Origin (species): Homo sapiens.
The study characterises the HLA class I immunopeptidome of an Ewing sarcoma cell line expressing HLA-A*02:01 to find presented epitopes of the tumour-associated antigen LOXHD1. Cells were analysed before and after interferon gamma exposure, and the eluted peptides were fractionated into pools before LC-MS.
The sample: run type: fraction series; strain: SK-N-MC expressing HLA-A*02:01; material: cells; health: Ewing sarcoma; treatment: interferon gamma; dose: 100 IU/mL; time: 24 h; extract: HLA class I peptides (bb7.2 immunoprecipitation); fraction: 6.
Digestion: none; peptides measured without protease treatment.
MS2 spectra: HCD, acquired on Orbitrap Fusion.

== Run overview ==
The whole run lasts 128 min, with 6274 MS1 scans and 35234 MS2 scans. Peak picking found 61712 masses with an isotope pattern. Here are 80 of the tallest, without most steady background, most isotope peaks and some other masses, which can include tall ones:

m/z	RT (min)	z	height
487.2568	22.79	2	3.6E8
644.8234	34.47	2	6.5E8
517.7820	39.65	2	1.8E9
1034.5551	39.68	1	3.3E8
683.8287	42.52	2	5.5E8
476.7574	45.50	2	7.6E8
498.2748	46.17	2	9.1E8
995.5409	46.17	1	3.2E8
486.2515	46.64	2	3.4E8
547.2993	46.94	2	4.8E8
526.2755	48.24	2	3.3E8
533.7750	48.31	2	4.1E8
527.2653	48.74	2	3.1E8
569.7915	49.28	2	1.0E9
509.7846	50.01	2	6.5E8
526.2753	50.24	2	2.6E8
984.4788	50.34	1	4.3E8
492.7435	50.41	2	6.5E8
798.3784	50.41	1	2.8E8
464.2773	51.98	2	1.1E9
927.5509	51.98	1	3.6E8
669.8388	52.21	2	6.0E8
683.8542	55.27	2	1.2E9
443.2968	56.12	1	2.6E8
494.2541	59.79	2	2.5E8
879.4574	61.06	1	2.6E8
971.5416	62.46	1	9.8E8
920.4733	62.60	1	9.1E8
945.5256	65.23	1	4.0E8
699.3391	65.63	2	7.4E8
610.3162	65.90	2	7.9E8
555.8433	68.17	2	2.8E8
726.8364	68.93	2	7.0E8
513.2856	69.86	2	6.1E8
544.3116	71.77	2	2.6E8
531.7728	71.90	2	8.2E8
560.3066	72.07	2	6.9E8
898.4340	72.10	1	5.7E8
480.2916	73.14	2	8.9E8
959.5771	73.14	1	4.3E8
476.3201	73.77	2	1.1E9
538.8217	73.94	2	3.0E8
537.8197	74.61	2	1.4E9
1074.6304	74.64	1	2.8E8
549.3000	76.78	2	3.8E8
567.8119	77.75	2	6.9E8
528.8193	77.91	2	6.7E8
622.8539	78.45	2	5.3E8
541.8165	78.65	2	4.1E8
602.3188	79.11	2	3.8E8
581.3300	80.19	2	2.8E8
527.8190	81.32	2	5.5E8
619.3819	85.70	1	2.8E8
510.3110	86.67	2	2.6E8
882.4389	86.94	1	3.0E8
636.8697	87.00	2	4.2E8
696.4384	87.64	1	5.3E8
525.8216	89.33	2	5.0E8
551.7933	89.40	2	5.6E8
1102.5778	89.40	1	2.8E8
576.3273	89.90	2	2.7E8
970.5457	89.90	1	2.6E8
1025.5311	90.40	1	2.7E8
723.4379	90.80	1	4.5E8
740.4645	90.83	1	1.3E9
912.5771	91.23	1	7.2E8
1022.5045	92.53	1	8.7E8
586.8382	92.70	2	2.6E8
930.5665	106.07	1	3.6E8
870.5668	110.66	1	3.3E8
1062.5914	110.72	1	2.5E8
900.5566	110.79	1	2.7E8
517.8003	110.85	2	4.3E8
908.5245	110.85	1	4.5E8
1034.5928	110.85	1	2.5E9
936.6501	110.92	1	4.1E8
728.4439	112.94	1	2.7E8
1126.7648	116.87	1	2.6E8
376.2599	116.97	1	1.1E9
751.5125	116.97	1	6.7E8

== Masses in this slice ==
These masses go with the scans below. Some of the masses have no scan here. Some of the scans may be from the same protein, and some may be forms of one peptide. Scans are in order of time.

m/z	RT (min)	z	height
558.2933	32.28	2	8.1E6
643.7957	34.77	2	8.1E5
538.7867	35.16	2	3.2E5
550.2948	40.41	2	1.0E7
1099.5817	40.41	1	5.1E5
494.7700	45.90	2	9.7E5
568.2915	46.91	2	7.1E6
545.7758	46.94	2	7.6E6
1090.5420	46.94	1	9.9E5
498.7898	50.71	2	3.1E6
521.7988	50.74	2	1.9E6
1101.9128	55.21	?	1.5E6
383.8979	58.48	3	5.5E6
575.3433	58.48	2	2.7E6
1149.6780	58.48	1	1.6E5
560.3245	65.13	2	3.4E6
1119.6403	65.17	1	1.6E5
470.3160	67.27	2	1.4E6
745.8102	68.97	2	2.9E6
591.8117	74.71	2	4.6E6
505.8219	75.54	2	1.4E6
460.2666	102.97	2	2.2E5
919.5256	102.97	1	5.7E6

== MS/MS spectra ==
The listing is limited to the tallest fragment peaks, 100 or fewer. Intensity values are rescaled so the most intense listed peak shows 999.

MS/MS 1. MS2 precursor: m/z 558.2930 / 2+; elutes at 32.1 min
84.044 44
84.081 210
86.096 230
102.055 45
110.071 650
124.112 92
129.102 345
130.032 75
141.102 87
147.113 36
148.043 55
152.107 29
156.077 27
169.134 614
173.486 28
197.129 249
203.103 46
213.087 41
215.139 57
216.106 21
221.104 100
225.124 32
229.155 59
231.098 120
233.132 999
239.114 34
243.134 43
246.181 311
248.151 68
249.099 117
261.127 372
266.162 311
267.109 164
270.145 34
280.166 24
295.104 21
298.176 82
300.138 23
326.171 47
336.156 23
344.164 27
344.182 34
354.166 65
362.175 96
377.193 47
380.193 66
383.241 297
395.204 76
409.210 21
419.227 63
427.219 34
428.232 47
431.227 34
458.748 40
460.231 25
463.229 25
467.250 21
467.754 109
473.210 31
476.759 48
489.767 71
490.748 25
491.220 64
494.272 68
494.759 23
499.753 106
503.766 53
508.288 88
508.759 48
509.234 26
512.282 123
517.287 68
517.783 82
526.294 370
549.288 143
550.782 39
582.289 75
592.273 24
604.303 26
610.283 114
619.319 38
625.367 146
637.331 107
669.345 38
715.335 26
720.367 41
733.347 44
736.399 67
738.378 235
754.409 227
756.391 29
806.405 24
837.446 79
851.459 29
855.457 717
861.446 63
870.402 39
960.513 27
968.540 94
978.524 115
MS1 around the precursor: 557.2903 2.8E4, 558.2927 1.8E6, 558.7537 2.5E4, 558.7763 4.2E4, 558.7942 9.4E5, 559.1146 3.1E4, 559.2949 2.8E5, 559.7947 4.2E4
Peak labels:
ion	m/z
imm(E-H2O)	84.044
imm(K-NH3)	84.081
imm(L/I)	86.096
imm(E)	102.055
imm(H)	110.071
b2-CH4SO	197.129
internal TE-CO	203.103
internal TE-H2O	213.087
internal LT	215.139
internal EI-H2O	225.124
y2-NH3	229.155
internal TE	231.098
a2	233.132
internal EH-CO	239.114
internal EI	243.134
y2	246.181
internal EH-H2O	249.099
b2	261.127
internal HK	266.162
internal EH	267.109
b3-CH4SO	298.176
internal LTE-H2O	326.171
b3-H2O	344.164
internal LTE	344.182
b3	362.175
internal EHK-H2O	377.193
internal IEH	380.193
y3	383.241
internal EHK	395.204
y7-H2O^2	419.227
b4-CH4SO	427.219
y7^2	428.232
b4-H2O	473.210
b8-H2O^2	490.748
b4	491.220
y4-H2O	494.272
b8^2	499.753
internal IEHK	508.288
internal EIEH	509.234
y4	512.282
precursor-CH4SO^2	526.294
precursor-H2O^2	549.288
b5	604.303
y5	625.367
b6-CH4SO	669.345
b6-H2O	715.335
b6	733.347
y6-H2O	736.399
y6	754.409
b7-CH4SO	806.405
y7-H2O	837.446
y7	855.457
b7	870.402
y8	968.540
Peptide: M[+15.9949]LTEIEHKV [0.99]

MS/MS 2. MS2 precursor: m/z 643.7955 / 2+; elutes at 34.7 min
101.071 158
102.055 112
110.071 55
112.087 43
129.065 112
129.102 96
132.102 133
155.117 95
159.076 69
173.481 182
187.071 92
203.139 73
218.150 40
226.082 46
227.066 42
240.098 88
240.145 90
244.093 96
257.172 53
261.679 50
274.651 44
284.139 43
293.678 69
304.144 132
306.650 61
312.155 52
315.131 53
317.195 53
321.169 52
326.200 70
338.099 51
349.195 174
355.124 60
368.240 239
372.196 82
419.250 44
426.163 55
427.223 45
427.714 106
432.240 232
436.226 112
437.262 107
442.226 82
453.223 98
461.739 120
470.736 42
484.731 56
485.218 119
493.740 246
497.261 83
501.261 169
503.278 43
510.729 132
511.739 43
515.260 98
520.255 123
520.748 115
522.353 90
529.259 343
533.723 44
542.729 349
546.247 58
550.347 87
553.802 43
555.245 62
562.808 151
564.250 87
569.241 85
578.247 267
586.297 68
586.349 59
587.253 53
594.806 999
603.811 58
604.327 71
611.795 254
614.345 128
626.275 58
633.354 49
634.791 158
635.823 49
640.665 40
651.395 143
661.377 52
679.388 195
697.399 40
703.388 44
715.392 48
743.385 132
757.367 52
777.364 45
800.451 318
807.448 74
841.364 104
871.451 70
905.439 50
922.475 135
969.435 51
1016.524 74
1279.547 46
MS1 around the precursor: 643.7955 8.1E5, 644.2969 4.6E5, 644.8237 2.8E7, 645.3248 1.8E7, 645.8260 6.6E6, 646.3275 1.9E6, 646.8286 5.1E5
Peak labels: -
Peptide: no confident match

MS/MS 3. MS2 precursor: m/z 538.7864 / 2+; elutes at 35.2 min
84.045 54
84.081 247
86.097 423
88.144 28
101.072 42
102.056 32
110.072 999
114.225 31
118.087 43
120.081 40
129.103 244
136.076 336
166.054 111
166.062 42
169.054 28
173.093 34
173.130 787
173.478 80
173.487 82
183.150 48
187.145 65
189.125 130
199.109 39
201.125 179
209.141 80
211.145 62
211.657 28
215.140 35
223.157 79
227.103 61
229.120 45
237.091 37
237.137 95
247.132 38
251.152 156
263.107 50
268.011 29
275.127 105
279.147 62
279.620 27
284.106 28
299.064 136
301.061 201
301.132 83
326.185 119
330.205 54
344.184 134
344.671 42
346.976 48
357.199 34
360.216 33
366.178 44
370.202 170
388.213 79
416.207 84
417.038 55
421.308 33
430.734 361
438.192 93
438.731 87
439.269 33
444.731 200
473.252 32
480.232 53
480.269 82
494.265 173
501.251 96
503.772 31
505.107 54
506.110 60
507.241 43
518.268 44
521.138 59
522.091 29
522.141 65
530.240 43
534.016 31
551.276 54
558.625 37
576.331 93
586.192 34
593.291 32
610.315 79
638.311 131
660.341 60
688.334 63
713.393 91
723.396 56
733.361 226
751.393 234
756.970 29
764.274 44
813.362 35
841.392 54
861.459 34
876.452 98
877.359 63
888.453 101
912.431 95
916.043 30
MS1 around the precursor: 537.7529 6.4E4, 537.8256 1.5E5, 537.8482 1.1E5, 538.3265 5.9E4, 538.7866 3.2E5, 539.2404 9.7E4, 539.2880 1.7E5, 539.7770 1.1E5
Peak labels:
ion	m/z
imm(L/I)	86.097
imm(H)	110.072
imm(Y)	136.076
a2	173.130
y2	189.125
b2	201.125
internal HV-CO	209.141
internal HL-CO	223.157
internal HV	237.137
internal HH-CO	247.132
internal HL	251.152
internal HH	275.127
internal YH	301.132
y3	326.185
y6^2	357.199
internal HHL	388.213
internal YHH	438.192
y7^2	438.731
y4	439.269
b7^2	444.731
a4	473.252
b8^2	494.265
b4	501.251
internal LYHH	551.276
y5	576.331
a5	610.315
b5	638.311
y6	713.393
a6	723.396
b6	751.393
y7	876.452
b7	888.453
Peptide: SLYHHLHVA [0.99]

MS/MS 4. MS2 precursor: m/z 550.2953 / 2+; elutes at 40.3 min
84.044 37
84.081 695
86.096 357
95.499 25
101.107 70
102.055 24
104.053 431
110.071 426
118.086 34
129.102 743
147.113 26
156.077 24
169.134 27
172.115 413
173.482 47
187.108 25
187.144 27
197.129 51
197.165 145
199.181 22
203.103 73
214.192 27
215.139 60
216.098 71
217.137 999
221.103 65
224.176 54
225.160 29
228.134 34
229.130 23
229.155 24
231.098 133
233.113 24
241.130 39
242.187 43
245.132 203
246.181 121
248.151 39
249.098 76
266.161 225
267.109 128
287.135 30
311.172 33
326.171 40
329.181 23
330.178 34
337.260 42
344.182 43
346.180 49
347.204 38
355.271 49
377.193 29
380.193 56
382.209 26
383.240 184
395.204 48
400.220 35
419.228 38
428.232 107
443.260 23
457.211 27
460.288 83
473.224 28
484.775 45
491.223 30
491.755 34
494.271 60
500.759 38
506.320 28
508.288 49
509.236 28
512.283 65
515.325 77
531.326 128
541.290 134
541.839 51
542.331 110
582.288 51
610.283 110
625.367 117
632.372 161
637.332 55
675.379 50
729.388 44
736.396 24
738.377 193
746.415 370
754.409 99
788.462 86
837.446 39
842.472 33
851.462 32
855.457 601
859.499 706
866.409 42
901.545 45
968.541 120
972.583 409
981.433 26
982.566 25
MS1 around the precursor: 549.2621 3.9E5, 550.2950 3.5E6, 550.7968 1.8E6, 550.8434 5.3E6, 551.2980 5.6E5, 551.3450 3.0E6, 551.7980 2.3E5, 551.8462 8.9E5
Compared with scan 1, the neutral mass is about 16.00 Da lighter. Recurring here: scan 1's y2, y3, y4, y5, y6, y7, y7^2 and y8. Shifted by that mass, divided by the ion's charge: that scan's b2 to 245.132, b3 to 346.180, b8^2 to 491.755.
Peak labels:
ion	m/z
imm(E-H2O)	84.044
imm(K-NH3)	84.081
imm(L/I)	86.096
imm(K)	101.107
imm(E)	102.055
imm(M)	104.053
imm(H)	110.071
y1	118.086
a2	217.137
y2-NH3	229.155
b2	245.132
y2	246.181
internal LTE-H2O	326.171
internal LTE	344.182
b3	346.180
internal EHK-H2O	377.193
internal IEH	380.193
y3	383.240
internal EHK	395.204
y7-H2O^2	419.228
y7^2	428.232
b4-H2O	457.211
internal TEIE	473.224
y8^2	484.775
b8^2	491.755
y4-H2O	494.271
internal IEHK	508.288
internal EIEH	509.236
y4	512.283
precursor-H2O^2	541.290
y5	625.367
y6-H2O	736.396
y6	754.409
y7-H2O	837.446
y7	855.457
y8	968.541
Peptide: MLTEIEHKV [0.99]
Looks chimeric with: KLLNTAITRA, 2+, precursor 550.84. Ions: b2 242.187, y3 347.204, b3 355.271, y4 460.288, y5 531.326, y6 632.372, y7 746.415, y8 859.499, y9 972.583

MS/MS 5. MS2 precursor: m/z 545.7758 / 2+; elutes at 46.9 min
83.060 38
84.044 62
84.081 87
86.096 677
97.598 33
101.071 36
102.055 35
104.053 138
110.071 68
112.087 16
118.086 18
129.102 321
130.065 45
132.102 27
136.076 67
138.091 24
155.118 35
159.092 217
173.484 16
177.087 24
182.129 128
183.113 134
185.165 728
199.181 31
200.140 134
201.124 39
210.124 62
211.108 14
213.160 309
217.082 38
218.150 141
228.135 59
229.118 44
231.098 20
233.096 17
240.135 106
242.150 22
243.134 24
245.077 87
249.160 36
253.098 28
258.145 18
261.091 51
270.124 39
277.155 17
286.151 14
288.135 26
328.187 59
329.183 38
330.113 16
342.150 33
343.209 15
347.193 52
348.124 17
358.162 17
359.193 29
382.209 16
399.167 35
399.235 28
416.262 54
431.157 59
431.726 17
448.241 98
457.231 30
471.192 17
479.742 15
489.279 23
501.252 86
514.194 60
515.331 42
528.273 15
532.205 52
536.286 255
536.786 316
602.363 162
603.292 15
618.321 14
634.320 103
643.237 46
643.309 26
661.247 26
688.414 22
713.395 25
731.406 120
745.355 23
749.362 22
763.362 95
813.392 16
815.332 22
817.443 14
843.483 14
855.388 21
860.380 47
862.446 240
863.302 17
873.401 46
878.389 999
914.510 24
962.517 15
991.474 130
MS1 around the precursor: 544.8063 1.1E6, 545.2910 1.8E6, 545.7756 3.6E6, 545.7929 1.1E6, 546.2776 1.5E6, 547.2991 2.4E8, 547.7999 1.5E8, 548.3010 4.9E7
Peak labels:
ion	m/z
imm(E-H2O)	84.044
imm(K-NH3)	84.081
imm(L/I)	86.096
imm(E)	102.055
imm(W)	159.092
a2	185.165
y2-H2O	200.140
y2-NH3	201.124
b2	213.160
internal DE-CO	217.082
y2	218.150
internal ID	229.118
internal TE	231.098
internal EK-H2O	240.135
internal DE	245.077
internal EK	258.145
internal WT-H2O	270.124
internal WT	288.135
b3	328.187
y3-H2O	329.183
y3	347.193
internal IDE	358.162
internal TEK	359.193
internal DEW	431.157
y4	448.241
b4	457.231
b8^2	501.252
internal DEWT	532.205
y5	634.320
b5	643.309
y6-H2O	745.355
y6	763.362
b7-H2O	855.388
y7-H2O	860.380
b7	873.401
y7	878.389
y8	991.474
Peptide: VIDEWTEKA [0.99]

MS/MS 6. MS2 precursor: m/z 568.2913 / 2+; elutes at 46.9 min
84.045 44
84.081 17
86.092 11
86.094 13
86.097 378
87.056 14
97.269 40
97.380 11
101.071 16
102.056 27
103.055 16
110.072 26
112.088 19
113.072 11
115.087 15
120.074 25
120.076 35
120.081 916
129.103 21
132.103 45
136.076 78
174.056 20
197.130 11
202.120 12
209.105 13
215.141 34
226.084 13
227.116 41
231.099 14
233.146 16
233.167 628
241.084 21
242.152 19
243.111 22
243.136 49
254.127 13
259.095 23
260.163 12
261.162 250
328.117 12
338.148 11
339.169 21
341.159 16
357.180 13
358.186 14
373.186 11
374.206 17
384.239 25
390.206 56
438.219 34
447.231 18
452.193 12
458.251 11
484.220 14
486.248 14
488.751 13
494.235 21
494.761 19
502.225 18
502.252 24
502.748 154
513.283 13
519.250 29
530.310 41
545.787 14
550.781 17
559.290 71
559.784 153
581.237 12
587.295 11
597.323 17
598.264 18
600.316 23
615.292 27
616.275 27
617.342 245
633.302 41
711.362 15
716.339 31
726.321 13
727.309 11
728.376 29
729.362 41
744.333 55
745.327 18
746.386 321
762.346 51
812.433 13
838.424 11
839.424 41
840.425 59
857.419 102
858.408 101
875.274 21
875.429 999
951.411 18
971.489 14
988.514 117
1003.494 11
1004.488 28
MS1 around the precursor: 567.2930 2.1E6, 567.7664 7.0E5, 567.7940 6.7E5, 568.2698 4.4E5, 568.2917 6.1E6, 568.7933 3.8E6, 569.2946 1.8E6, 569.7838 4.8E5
Peak labels:
ion	m/z
imm(E-H2O)	84.045
imm(L/I)	86.097
imm(N)	87.056
imm(Q)	101.071
imm(E)	102.056
imm(R-NH3)	112.088
imm(F)	120.081
y1	132.103
internal EE-CO	231.099
a2	233.167
internal EE-H2O	241.084
y2-H2O	242.152
internal NQ	243.111
y2-NH3	243.136
internal EE	259.095
y2	260.163
b2	261.162
y3-NH3	357.180
internal SRN	358.186
b6-NH3^2	373.186
y3	374.206
b3	390.206
y7^2	438.219
y8-NH3^2	486.248
b8-NH3^2	494.235
y8^2	494.761
b8^2	502.748
y4-NH3	513.283
b4	519.250
y4	530.310
precursor-H2O^2	559.290
precursor-NH3^2	559.784
y5-NH3	600.316
y5	617.342
y6-H2O	728.376
y6-NH3	729.362
y6	746.386
y7-H2O	857.419
y7	875.429
y8-NH3	971.489
y8	988.514
b8	1004.488
Peptide: FLEESRNQL [0.99]

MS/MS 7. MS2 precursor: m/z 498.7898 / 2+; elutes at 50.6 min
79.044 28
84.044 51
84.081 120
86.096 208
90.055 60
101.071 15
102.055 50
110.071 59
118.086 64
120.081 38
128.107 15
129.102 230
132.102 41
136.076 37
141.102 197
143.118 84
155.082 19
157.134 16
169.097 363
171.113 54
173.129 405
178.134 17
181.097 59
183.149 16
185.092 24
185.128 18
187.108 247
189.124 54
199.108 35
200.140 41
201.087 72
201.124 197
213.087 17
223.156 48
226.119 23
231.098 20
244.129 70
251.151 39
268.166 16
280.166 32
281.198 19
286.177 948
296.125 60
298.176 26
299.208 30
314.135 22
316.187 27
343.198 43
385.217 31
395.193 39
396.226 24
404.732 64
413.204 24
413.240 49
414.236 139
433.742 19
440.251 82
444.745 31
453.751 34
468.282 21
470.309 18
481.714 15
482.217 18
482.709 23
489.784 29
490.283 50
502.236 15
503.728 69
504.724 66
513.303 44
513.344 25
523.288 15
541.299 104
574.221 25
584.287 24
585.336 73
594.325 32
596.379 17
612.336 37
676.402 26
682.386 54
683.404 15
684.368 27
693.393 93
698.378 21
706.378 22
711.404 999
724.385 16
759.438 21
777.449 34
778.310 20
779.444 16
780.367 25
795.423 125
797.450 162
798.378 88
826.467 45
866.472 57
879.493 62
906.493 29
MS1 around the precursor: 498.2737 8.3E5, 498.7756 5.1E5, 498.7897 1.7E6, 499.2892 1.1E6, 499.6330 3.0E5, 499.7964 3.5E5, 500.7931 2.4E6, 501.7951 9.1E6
Peak labels:
ion	m/z
imm(K-NH3)	84.081
imm(L/I)	86.096
y1	118.086
internal PA-CO	141.102
a2	143.118
internal PA	169.097
b2	171.113
internal PT-H2O	181.097
internal DP-CO	185.092
y2	189.124
internal PT	199.108
internal DP	213.087
internal KD	244.129
y3-H2O	268.166
internal PTV-H2O	280.166
b3-H2O	281.198
y3	286.177
internal DPT-H2O	296.125
internal PTV	298.176
b3	299.208
internal DPT	314.135
b4-H2O	396.226
b8^2	404.732
internal DPTV	413.204
b4	414.236
b9^2	440.251
y5-H2O	468.282
precursor-H2O^2	489.784
b6-H2O	594.325
b6	612.336
b7-H2O	693.393
y7	698.378
b7	711.404
y8	826.467
b9	879.493
Peptide: GLKDPTVPAV [0.99]
Looks chimeric with: TVIRDPPSI, 2+, precursor 499.29. Ions: y1 132.102, b2 201.124, y3 316.187, y4 413.240, b4 470.309, b5 585.336, b6 682.386, y6 684.368, b7 779.444, y7 797.450, b8 866.472

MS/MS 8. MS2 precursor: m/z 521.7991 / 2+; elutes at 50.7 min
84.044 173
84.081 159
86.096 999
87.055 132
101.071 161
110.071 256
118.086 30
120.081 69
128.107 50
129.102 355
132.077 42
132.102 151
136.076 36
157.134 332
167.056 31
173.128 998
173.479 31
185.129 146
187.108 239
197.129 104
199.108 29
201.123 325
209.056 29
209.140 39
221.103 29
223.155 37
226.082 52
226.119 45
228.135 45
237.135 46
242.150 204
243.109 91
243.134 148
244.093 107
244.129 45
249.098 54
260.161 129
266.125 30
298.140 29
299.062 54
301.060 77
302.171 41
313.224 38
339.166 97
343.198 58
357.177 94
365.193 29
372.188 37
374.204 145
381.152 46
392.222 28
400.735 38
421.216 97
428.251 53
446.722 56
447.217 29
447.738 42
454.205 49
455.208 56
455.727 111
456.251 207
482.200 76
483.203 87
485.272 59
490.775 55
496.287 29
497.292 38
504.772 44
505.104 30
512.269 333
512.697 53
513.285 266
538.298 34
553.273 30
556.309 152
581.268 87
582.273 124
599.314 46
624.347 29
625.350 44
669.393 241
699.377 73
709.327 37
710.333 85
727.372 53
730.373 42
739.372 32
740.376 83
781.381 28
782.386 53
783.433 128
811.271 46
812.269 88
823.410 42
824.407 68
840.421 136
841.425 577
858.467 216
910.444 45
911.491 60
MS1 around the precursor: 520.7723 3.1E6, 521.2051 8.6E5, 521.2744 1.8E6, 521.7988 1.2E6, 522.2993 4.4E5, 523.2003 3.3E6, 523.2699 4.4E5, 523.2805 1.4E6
Peak labels:
ion	m/z
imm(Q-NH3)	84.044
imm(K-NH3)	84.081
imm(L/I)	86.096
imm(N)	87.055
imm(Q)	101.071
y1	132.102
a2	157.134
b2	185.129
y2-H2O	242.150
y2-NH3	243.134
y2	260.161
b3	313.224
y3-NH3	357.177
internal KDQ	372.188
y3	374.204
b7^2	392.222
b4	428.251
b8-NH3^2	447.738
b8^2	456.251
internal LKDQ	485.272
precursor-NH3^2	513.285
b5-H2O	538.298
b5	556.309
b6	669.393
y6	730.373
b7	783.433
y7	858.467
b8	911.491
Peptide: ALKDQINQL [0.99]
Looks chimeric with: SLTDQHVQL, 2+, precursor 520.77. Ions: b2 201.123, b3 302.171, y4 496.287, y5 624.347, y6 739.372, b7 781.381, y7 840.421

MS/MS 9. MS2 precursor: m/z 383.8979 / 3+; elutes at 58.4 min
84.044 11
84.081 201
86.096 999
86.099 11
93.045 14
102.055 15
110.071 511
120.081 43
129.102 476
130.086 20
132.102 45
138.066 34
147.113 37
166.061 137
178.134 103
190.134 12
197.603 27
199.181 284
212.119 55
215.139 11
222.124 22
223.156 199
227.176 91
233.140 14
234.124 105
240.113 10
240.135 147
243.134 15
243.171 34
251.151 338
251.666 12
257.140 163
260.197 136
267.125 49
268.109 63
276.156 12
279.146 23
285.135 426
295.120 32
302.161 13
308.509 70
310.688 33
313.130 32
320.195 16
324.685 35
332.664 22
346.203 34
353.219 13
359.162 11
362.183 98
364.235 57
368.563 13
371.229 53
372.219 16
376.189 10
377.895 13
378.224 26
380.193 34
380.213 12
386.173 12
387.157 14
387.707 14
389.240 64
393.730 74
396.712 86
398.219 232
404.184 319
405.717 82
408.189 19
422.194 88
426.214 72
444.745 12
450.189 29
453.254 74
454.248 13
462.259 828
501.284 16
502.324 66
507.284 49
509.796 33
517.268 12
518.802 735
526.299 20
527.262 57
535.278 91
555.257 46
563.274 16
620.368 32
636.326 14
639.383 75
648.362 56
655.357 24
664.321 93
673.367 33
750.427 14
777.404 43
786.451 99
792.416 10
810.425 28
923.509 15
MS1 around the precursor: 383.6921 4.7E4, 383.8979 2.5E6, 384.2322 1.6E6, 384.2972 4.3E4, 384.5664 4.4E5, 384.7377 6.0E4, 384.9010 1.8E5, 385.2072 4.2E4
Peak labels:
ion	m/z
imm(E-H2O)	84.044
imm(K-NH3)	84.081
imm(L/I)	86.096
imm(E)	102.055
imm(H)	110.071
imm(F)	120.081
y1	132.102
a2	199.181
internal IE-CO	215.139
internal LH-CO	223.156
b2	227.176
internal IE	243.134
y2-NH3	243.171
internal LH	251.151
y4^2	251.666
internal HF-CO	257.140
y2	260.197
internal HF	285.135
y7^3	308.509
y5^2	320.195
b5^2	324.685
y8^3	346.203
internal HIE-H2O	362.183
b3	364.235
y3-H2O	371.229
precursor-H2O^3	377.895
precursor-NH3^3	378.224
internal HIE	380.193
y3	389.240
y6^2	393.730
internal LHF	398.219
internal HFH	422.194
y7-H2O^2	453.254
y7^2	462.259
b8-NH3^2	501.284
y4	502.324
b8^2	509.796
y8^2	518.802
internal FHIE	527.262
internal LHFH	535.278
a5	620.368
y5	639.383
b5	648.362
y6	786.451
y7	923.509
Peptide: ILHFHIEKL [0.99]

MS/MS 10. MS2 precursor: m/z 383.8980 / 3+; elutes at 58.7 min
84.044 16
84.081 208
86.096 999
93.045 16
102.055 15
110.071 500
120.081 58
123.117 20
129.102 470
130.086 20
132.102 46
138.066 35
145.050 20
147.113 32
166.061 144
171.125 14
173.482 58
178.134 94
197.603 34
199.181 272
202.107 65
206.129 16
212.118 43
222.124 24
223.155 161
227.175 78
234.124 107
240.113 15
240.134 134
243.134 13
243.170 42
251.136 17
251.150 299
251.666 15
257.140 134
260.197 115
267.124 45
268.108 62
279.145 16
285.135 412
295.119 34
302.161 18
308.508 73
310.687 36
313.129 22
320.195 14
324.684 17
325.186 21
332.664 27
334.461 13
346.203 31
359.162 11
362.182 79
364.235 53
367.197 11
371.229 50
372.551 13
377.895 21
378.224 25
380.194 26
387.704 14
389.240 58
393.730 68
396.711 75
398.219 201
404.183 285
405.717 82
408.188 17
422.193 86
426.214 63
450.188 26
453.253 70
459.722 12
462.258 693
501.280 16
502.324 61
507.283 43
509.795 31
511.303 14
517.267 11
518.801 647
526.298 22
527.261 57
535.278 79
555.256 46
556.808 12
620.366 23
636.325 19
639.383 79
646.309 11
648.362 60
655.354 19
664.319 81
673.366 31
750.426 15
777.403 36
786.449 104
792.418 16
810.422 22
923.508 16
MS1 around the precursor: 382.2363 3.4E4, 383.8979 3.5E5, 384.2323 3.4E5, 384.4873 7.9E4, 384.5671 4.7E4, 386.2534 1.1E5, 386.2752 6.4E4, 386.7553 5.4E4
The same precursor as scan 9 and at about the same time. Shared peaks include scan 9's y5^2, y6, y6^2, y7, y7^2, y7^3, y8^2 and y8^3.
Peak labels:
ion	m/z
imm(E-H2O)	84.044
imm(K-NH3)	84.081
imm(L/I)	86.096
imm(E)	102.055
imm(H)	110.071
imm(F)	120.081
y1	132.102
a2	199.181
internal LH-CO	223.155
b2	227.175
internal IE	243.134
y2-NH3	243.170
internal LH	251.150
y4^2	251.666
internal HF-CO	257.140
y2	260.197
internal HF	285.135
y7^3	308.508
y5^2	320.195
b5^2	324.684
y8^3	346.203
internal HIE-H2O	362.182
b3	364.235
y3-H2O	371.229
precursor-H2O^3	377.895
precursor-NH3^3	378.224
internal HIE	380.194
y3	389.240
y6^2	393.730
internal LHF	398.219
internal HFH	422.193
y7-H2O^2	453.253
y7^2	462.258
b8-NH3^2	501.280
y4	502.324
b8^2	509.795
b4	511.303
y8^2	518.801
internal FHIE	527.261
internal LHFH	535.278
a5	620.366
y5	639.383
b5	648.362
y6	786.449
y7	923.508
Peptide: ILHFHIEKL [0.99]

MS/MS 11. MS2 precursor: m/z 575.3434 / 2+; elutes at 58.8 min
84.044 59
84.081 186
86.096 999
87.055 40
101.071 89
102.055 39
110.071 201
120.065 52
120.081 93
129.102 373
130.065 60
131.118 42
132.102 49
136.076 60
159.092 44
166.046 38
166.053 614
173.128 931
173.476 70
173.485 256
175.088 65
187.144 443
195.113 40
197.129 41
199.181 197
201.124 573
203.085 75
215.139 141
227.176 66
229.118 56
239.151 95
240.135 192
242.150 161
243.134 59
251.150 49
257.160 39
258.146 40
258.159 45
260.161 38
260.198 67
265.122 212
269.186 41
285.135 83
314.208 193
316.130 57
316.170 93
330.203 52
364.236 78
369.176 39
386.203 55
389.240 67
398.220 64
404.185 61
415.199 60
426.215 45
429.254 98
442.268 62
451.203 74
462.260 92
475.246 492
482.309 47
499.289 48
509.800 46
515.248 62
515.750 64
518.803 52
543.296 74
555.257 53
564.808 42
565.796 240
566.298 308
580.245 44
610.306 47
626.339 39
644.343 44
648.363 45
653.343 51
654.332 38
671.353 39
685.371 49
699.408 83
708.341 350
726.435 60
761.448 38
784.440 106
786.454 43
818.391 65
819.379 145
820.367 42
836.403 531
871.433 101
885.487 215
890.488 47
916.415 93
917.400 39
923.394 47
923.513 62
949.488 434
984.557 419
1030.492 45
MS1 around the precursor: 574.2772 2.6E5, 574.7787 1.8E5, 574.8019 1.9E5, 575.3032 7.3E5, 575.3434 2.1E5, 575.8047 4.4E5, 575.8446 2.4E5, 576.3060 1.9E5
Same neutral mass as scan 10, in a different charge state and at about the same time. Recurring here: that scan's b8^2, y1, y2, y3, y6, y7, y7^2 and y8^2.
Peak labels:
ion	m/z
imm(E-H2O)	84.044
imm(K-NH3)	84.081
imm(L/I)	86.096
imm(E)	102.055
imm(H)	110.071
imm(F)	120.081
y1	132.102
a2	199.181
b2	227.176
y2	260.198
b3	364.236
y3	389.240
y7^2	462.260
b8^2	509.800
y8^2	518.803
b5	648.363
b6	761.448
y6	786.454
b7	890.488
y7	923.513
Peptide: ILHFHIEKL [0.99]
Looks chimeric with: SLIQKEWVM[+15.9949], 2+, precursor 575.30. Ions: y1 166.053, b2 201.124, y2 265.122, b3 314.208, b4 442.268, y3 451.203, y4 580.245, b6 699.408, y5 708.341, y6 836.403, b7 885.487, y7 949.488, b8 984.557

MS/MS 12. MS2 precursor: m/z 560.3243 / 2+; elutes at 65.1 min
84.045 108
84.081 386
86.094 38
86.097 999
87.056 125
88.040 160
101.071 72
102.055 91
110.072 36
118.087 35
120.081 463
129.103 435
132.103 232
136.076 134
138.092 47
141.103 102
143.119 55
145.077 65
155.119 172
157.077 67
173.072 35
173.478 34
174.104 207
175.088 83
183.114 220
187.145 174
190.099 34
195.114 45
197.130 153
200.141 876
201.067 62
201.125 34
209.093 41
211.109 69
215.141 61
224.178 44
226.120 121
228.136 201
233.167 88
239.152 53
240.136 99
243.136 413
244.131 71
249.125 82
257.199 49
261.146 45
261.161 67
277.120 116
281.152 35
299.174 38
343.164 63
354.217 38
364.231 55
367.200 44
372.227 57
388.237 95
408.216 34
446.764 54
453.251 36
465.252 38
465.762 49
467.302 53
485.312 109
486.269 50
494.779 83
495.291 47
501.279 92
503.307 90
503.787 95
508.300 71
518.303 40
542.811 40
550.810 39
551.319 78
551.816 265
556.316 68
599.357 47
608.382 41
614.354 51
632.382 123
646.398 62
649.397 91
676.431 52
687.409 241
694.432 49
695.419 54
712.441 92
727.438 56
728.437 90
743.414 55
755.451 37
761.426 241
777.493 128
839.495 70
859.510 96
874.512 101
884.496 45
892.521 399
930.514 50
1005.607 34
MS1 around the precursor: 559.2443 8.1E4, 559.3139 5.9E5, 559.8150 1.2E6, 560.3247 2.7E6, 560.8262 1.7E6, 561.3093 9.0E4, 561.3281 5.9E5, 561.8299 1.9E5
Peak labels:
ion	m/z
imm(E-H2O)	84.045
imm(K-NH3)	84.081
imm(L/I)	86.097
a1	87.056
imm(D)	88.040
imm(E)	102.055
imm(F)	120.081
y1	132.103
a2	200.141
b2-NH3	211.109
b2	228.136
internal LF-CO	233.167
y2-H2O	243.136
internal DK	244.131
internal FE-CO	249.125
internal KK	257.199
y2	261.146
internal LF	261.161
internal FE	277.120
b3	343.164
internal DKK	372.227
y3	408.216
y7^2	446.764
b4-H2O	453.251
internal LDKK	485.312
b8-NH3^2	486.269
b8^2	494.779
y8^2	503.307
internal KLFE	518.303
precursor-H2O^2	551.319
precursor-NH3^2	551.816
b5	599.357
y5	649.397
b6-H2O	694.432
b6-NH3	695.419
b6	712.441
y6	777.493
b7	859.510
y7-H2O	874.512
y7	892.521
y8	1005.607
Peptide: NLDKKLFEL [0.99]

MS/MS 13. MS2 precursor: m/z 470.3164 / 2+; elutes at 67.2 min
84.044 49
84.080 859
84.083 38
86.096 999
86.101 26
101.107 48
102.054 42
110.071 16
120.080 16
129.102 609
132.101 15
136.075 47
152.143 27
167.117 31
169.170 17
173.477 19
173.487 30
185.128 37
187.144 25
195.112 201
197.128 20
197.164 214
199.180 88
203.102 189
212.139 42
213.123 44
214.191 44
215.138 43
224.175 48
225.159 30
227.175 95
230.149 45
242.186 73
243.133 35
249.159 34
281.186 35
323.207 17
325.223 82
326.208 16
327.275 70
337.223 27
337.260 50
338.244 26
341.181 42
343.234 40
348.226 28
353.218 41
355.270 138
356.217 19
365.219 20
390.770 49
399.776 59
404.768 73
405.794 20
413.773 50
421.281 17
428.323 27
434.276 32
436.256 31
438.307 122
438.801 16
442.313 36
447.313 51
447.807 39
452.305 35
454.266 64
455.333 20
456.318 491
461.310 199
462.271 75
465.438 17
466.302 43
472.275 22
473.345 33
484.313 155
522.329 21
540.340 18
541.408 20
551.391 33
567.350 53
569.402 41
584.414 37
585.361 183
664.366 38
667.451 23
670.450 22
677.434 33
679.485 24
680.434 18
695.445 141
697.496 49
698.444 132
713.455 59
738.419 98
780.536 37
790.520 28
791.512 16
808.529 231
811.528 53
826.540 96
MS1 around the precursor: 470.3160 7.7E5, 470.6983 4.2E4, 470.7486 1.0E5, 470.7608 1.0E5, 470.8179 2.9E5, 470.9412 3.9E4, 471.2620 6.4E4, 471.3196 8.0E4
Peak labels:
ion	m/z
imm(K-NH3)	84.080
imm(L/I)	86.096
a1	101.107
y1	132.101
y2-H2O	185.128
internal IT-CO	187.144
internal IT-H2O	197.128
internal II-CO	199.180
a2	214.191
internal IT	215.138
b2-H2O	224.175
b2-NH3	225.159
internal II	227.175
b2	242.186
a3	327.275
b3-H2O	337.260
b3-NH3	338.244
y4-H2O	353.218
b3	355.270
b8^2	404.768
a4	428.323
b4-H2O	438.307
b4	456.318
precursor-H2O^2	461.310
y5	484.313
a5	541.408
b5-H2O	551.391
y6-H2O	567.350
b5	569.402
y6	585.361
y7-H2O	680.434
y7	698.444
a8	780.536
b8-H2O	790.520
b8	808.529
y8	811.528
Peptide: KIITIPAAL [0.99]

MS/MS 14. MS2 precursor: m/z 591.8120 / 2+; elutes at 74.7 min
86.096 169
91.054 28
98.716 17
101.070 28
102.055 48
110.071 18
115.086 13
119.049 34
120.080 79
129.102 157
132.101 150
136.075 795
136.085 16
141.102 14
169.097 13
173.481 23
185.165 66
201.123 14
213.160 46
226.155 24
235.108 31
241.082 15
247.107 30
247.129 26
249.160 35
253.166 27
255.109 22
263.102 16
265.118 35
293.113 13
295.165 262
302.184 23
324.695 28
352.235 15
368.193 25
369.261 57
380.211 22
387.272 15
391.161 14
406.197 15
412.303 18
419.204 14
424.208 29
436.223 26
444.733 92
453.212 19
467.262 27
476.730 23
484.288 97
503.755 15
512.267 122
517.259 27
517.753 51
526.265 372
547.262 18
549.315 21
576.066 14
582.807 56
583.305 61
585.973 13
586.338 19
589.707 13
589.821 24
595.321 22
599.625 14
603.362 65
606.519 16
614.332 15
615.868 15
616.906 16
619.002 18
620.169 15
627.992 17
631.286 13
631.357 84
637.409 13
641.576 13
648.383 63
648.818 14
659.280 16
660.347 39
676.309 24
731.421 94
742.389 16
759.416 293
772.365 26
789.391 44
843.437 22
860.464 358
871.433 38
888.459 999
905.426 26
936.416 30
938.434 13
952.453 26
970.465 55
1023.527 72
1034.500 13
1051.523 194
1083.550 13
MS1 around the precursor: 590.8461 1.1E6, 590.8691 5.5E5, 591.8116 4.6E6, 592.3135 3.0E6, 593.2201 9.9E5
Peak labels:
ion	m/z
imm(L/I)	86.096
imm(Q)	101.070
imm(E)	102.055
imm(F)	120.080
y1	132.101
imm(Y)	136.075
a2	185.165
b2	213.160
internal DF-CO	235.108
internal DF	263.102
internal EY-CO	265.118
internal EY	293.113
y2	295.165
b3-NH3	352.235
b3	369.261
b6^2	380.211
internal DFQ	391.161
y3-H2O	406.197
internal RDF	419.204
y3	424.208
b7-NH3^2	436.223
b7^2	444.733
b4-NH3	467.262
y7-H2O^2	476.730
b4	484.288
b8-H2O^2	517.259
b8-NH3^2	517.753
b8^2	526.265
internal RDFQ	547.262
precursor-H2O^2	582.807
precursor-H2O^2 13C	583.305
a5	603.362
b5-NH3	614.332
b5	631.357
a6	731.421
b6-NH3	742.389
b6	759.416
a7	860.464
b7-NH3	871.433
b7	888.459
y7-H2O	952.453
y7	970.465
a8	1023.527
b8-NH3	1034.500
b8	1051.523
y8	1083.550
Peptide: VLRDFQEYL [0.99]

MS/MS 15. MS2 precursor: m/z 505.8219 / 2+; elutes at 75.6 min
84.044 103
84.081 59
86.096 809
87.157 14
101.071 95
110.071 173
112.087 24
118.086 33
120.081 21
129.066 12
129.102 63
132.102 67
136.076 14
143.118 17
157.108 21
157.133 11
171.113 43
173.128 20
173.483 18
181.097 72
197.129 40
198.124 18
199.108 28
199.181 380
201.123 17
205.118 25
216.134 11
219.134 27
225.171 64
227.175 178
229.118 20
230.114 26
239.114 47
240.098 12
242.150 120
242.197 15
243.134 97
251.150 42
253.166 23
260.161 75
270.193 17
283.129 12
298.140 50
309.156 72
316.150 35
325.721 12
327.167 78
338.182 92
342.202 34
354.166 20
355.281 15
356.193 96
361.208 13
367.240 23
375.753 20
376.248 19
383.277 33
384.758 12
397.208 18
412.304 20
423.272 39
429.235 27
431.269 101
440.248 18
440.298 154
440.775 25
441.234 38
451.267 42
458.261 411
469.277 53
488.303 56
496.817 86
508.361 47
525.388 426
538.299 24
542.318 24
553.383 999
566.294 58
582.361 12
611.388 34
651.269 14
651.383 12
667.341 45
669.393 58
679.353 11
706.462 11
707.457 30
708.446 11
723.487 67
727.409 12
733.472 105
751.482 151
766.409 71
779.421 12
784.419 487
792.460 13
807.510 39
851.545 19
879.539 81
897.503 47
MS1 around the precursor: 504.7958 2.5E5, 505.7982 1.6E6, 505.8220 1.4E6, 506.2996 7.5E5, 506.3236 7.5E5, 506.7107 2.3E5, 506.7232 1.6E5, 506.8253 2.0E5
Peak labels:
ion	m/z
imm(Q-NH3)	84.044
imm(L/I)	86.096
imm(Q)	101.071
imm(R-NH3)	112.087
y1	132.102
internal LG-CO	143.118
internal LG	171.113
internal PT-H2O	181.097
internal PT	199.108
internal TQ	230.114
y2-H2O	242.150
a2	242.197
y2-NH3	243.134
b2-NH3	253.166
y2	260.161
b2	270.193
internal PTQ-H2O	309.156
b6^2	325.721
internal PTQ	327.167
a3	355.281
y3	361.208
b7-H2O^2	367.240
b7^2	376.248
b3	383.277
a4	412.304
b4-NH3	423.272
b8-H2O^2	431.269
y4-H2O	440.248
b4	440.298
y4-NH3	441.234
y4	458.261
precursor-H2O^2	496.817
a5	525.388
b5	553.383
a7	723.487
b7-H2O	733.472
b7	751.482
a8	851.545
b8	879.539
Peptide: RILGIPTQL [0.99]
Looks chimeric with: LIDSLLHTV, 2+, precursor 505.80. Ions: y1 118.086, y2 219.134, b2 227.175, b3 342.202, y3 356.193, b4 429.235, y4 469.277, b5 542.318, y5 582.361, y6 669.393, y7 784.419, b7 792.460, y8 897.503

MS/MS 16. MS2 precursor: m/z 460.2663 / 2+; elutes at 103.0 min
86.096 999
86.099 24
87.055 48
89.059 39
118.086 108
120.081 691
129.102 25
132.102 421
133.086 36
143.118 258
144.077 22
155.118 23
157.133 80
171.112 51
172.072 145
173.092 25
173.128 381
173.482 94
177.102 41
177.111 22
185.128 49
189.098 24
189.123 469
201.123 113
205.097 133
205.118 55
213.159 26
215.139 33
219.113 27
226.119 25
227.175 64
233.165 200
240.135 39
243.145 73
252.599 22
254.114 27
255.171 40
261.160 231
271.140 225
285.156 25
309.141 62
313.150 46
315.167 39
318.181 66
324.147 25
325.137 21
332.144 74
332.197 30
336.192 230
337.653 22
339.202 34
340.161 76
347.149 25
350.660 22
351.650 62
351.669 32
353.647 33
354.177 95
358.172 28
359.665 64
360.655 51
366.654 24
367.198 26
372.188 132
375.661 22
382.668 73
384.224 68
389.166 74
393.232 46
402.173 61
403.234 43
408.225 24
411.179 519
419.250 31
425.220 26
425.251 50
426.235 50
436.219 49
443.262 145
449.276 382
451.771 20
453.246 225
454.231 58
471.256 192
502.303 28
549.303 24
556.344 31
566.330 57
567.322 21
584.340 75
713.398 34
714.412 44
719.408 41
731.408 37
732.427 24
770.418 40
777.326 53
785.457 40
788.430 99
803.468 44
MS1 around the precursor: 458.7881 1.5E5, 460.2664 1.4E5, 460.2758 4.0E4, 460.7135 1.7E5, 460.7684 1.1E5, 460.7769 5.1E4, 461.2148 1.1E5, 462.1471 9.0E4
Peak labels:
ion	m/z
imm(L/I)	86.096
imm(N)	87.055
imm(F)	120.081
y1	132.102
internal NG-CO	144.077
y2-H2O	171.112
internal NG	172.072
a2	173.128
internal FG-CO	177.102
y2	189.123
b2	201.123
internal FG	205.097
internal VI	213.159
internal IF-CO	233.165
internal IF	261.160
internal NGV	271.140
internal ING	285.156
b3	315.167
y3-H2O	318.181
y3	336.192
b4-H2O	354.177
b4	372.188
internal INGV	384.224
a5	443.262
y4	449.276
b5-H2O	453.246
b5-NH3	454.231
b5	471.256
a6	556.344
b6-H2O	566.330
b6	584.340
b7-H2O	713.398
y7	719.408
b7	731.408
b8-H2O	770.418
b8	788.430
Peptide: SINGVIFGL [0.98]

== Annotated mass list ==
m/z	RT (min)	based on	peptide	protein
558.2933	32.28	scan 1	M[+15.9949]LTEIEHKV	SYNE2
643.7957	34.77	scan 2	not assigned	-
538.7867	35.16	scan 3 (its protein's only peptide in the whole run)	SLYHHLHVA	ARAF (rests on one peptide)
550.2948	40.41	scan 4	MLTEIEHKV	SYNE2
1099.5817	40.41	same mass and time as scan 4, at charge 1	MLTEIEHKV	SYNE2
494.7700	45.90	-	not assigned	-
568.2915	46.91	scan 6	FLEESRNQL	TRPC1
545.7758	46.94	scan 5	VIDEWTEKA	SYNE2
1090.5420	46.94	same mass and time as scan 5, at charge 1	VIDEWTEKA	SYNE2
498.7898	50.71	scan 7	GLKDPTVPAV	SYNE2
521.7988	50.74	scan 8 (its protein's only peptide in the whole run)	ALKDQINQL	GOLGA4 (rests on one peptide)
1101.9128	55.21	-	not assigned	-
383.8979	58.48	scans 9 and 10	ILHFHIEKL	SYNE2
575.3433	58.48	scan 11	ILHFHIEKL	SYNE2
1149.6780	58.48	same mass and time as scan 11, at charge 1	ILHFHIEKL	SYNE2
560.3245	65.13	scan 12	NLDKKLFEL	SYNE2
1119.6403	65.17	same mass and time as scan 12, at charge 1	NLDKKLFEL	SYNE2
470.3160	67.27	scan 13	KIITIPAAL	POLE
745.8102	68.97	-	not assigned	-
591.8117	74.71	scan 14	VLRDFQEYL	SYNE2
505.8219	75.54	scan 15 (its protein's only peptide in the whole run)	RILGIPTQL	PRPF39 (rests on one peptide)
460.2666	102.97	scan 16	SINGVIFGL	POLA2
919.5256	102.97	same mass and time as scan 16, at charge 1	SINGVIFGL	POLA2

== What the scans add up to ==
- Scans 1, 4, 5, 7, 9, 10, 11, 12 and 14: 6 peptides of Nesprin-2 (SYNE2, Q8WXH0). These scans cover residues 132-140, 1454-1463, 1657-1665, 2521-2529, 4282-4290 and 4528-4536 of its 6885 residues.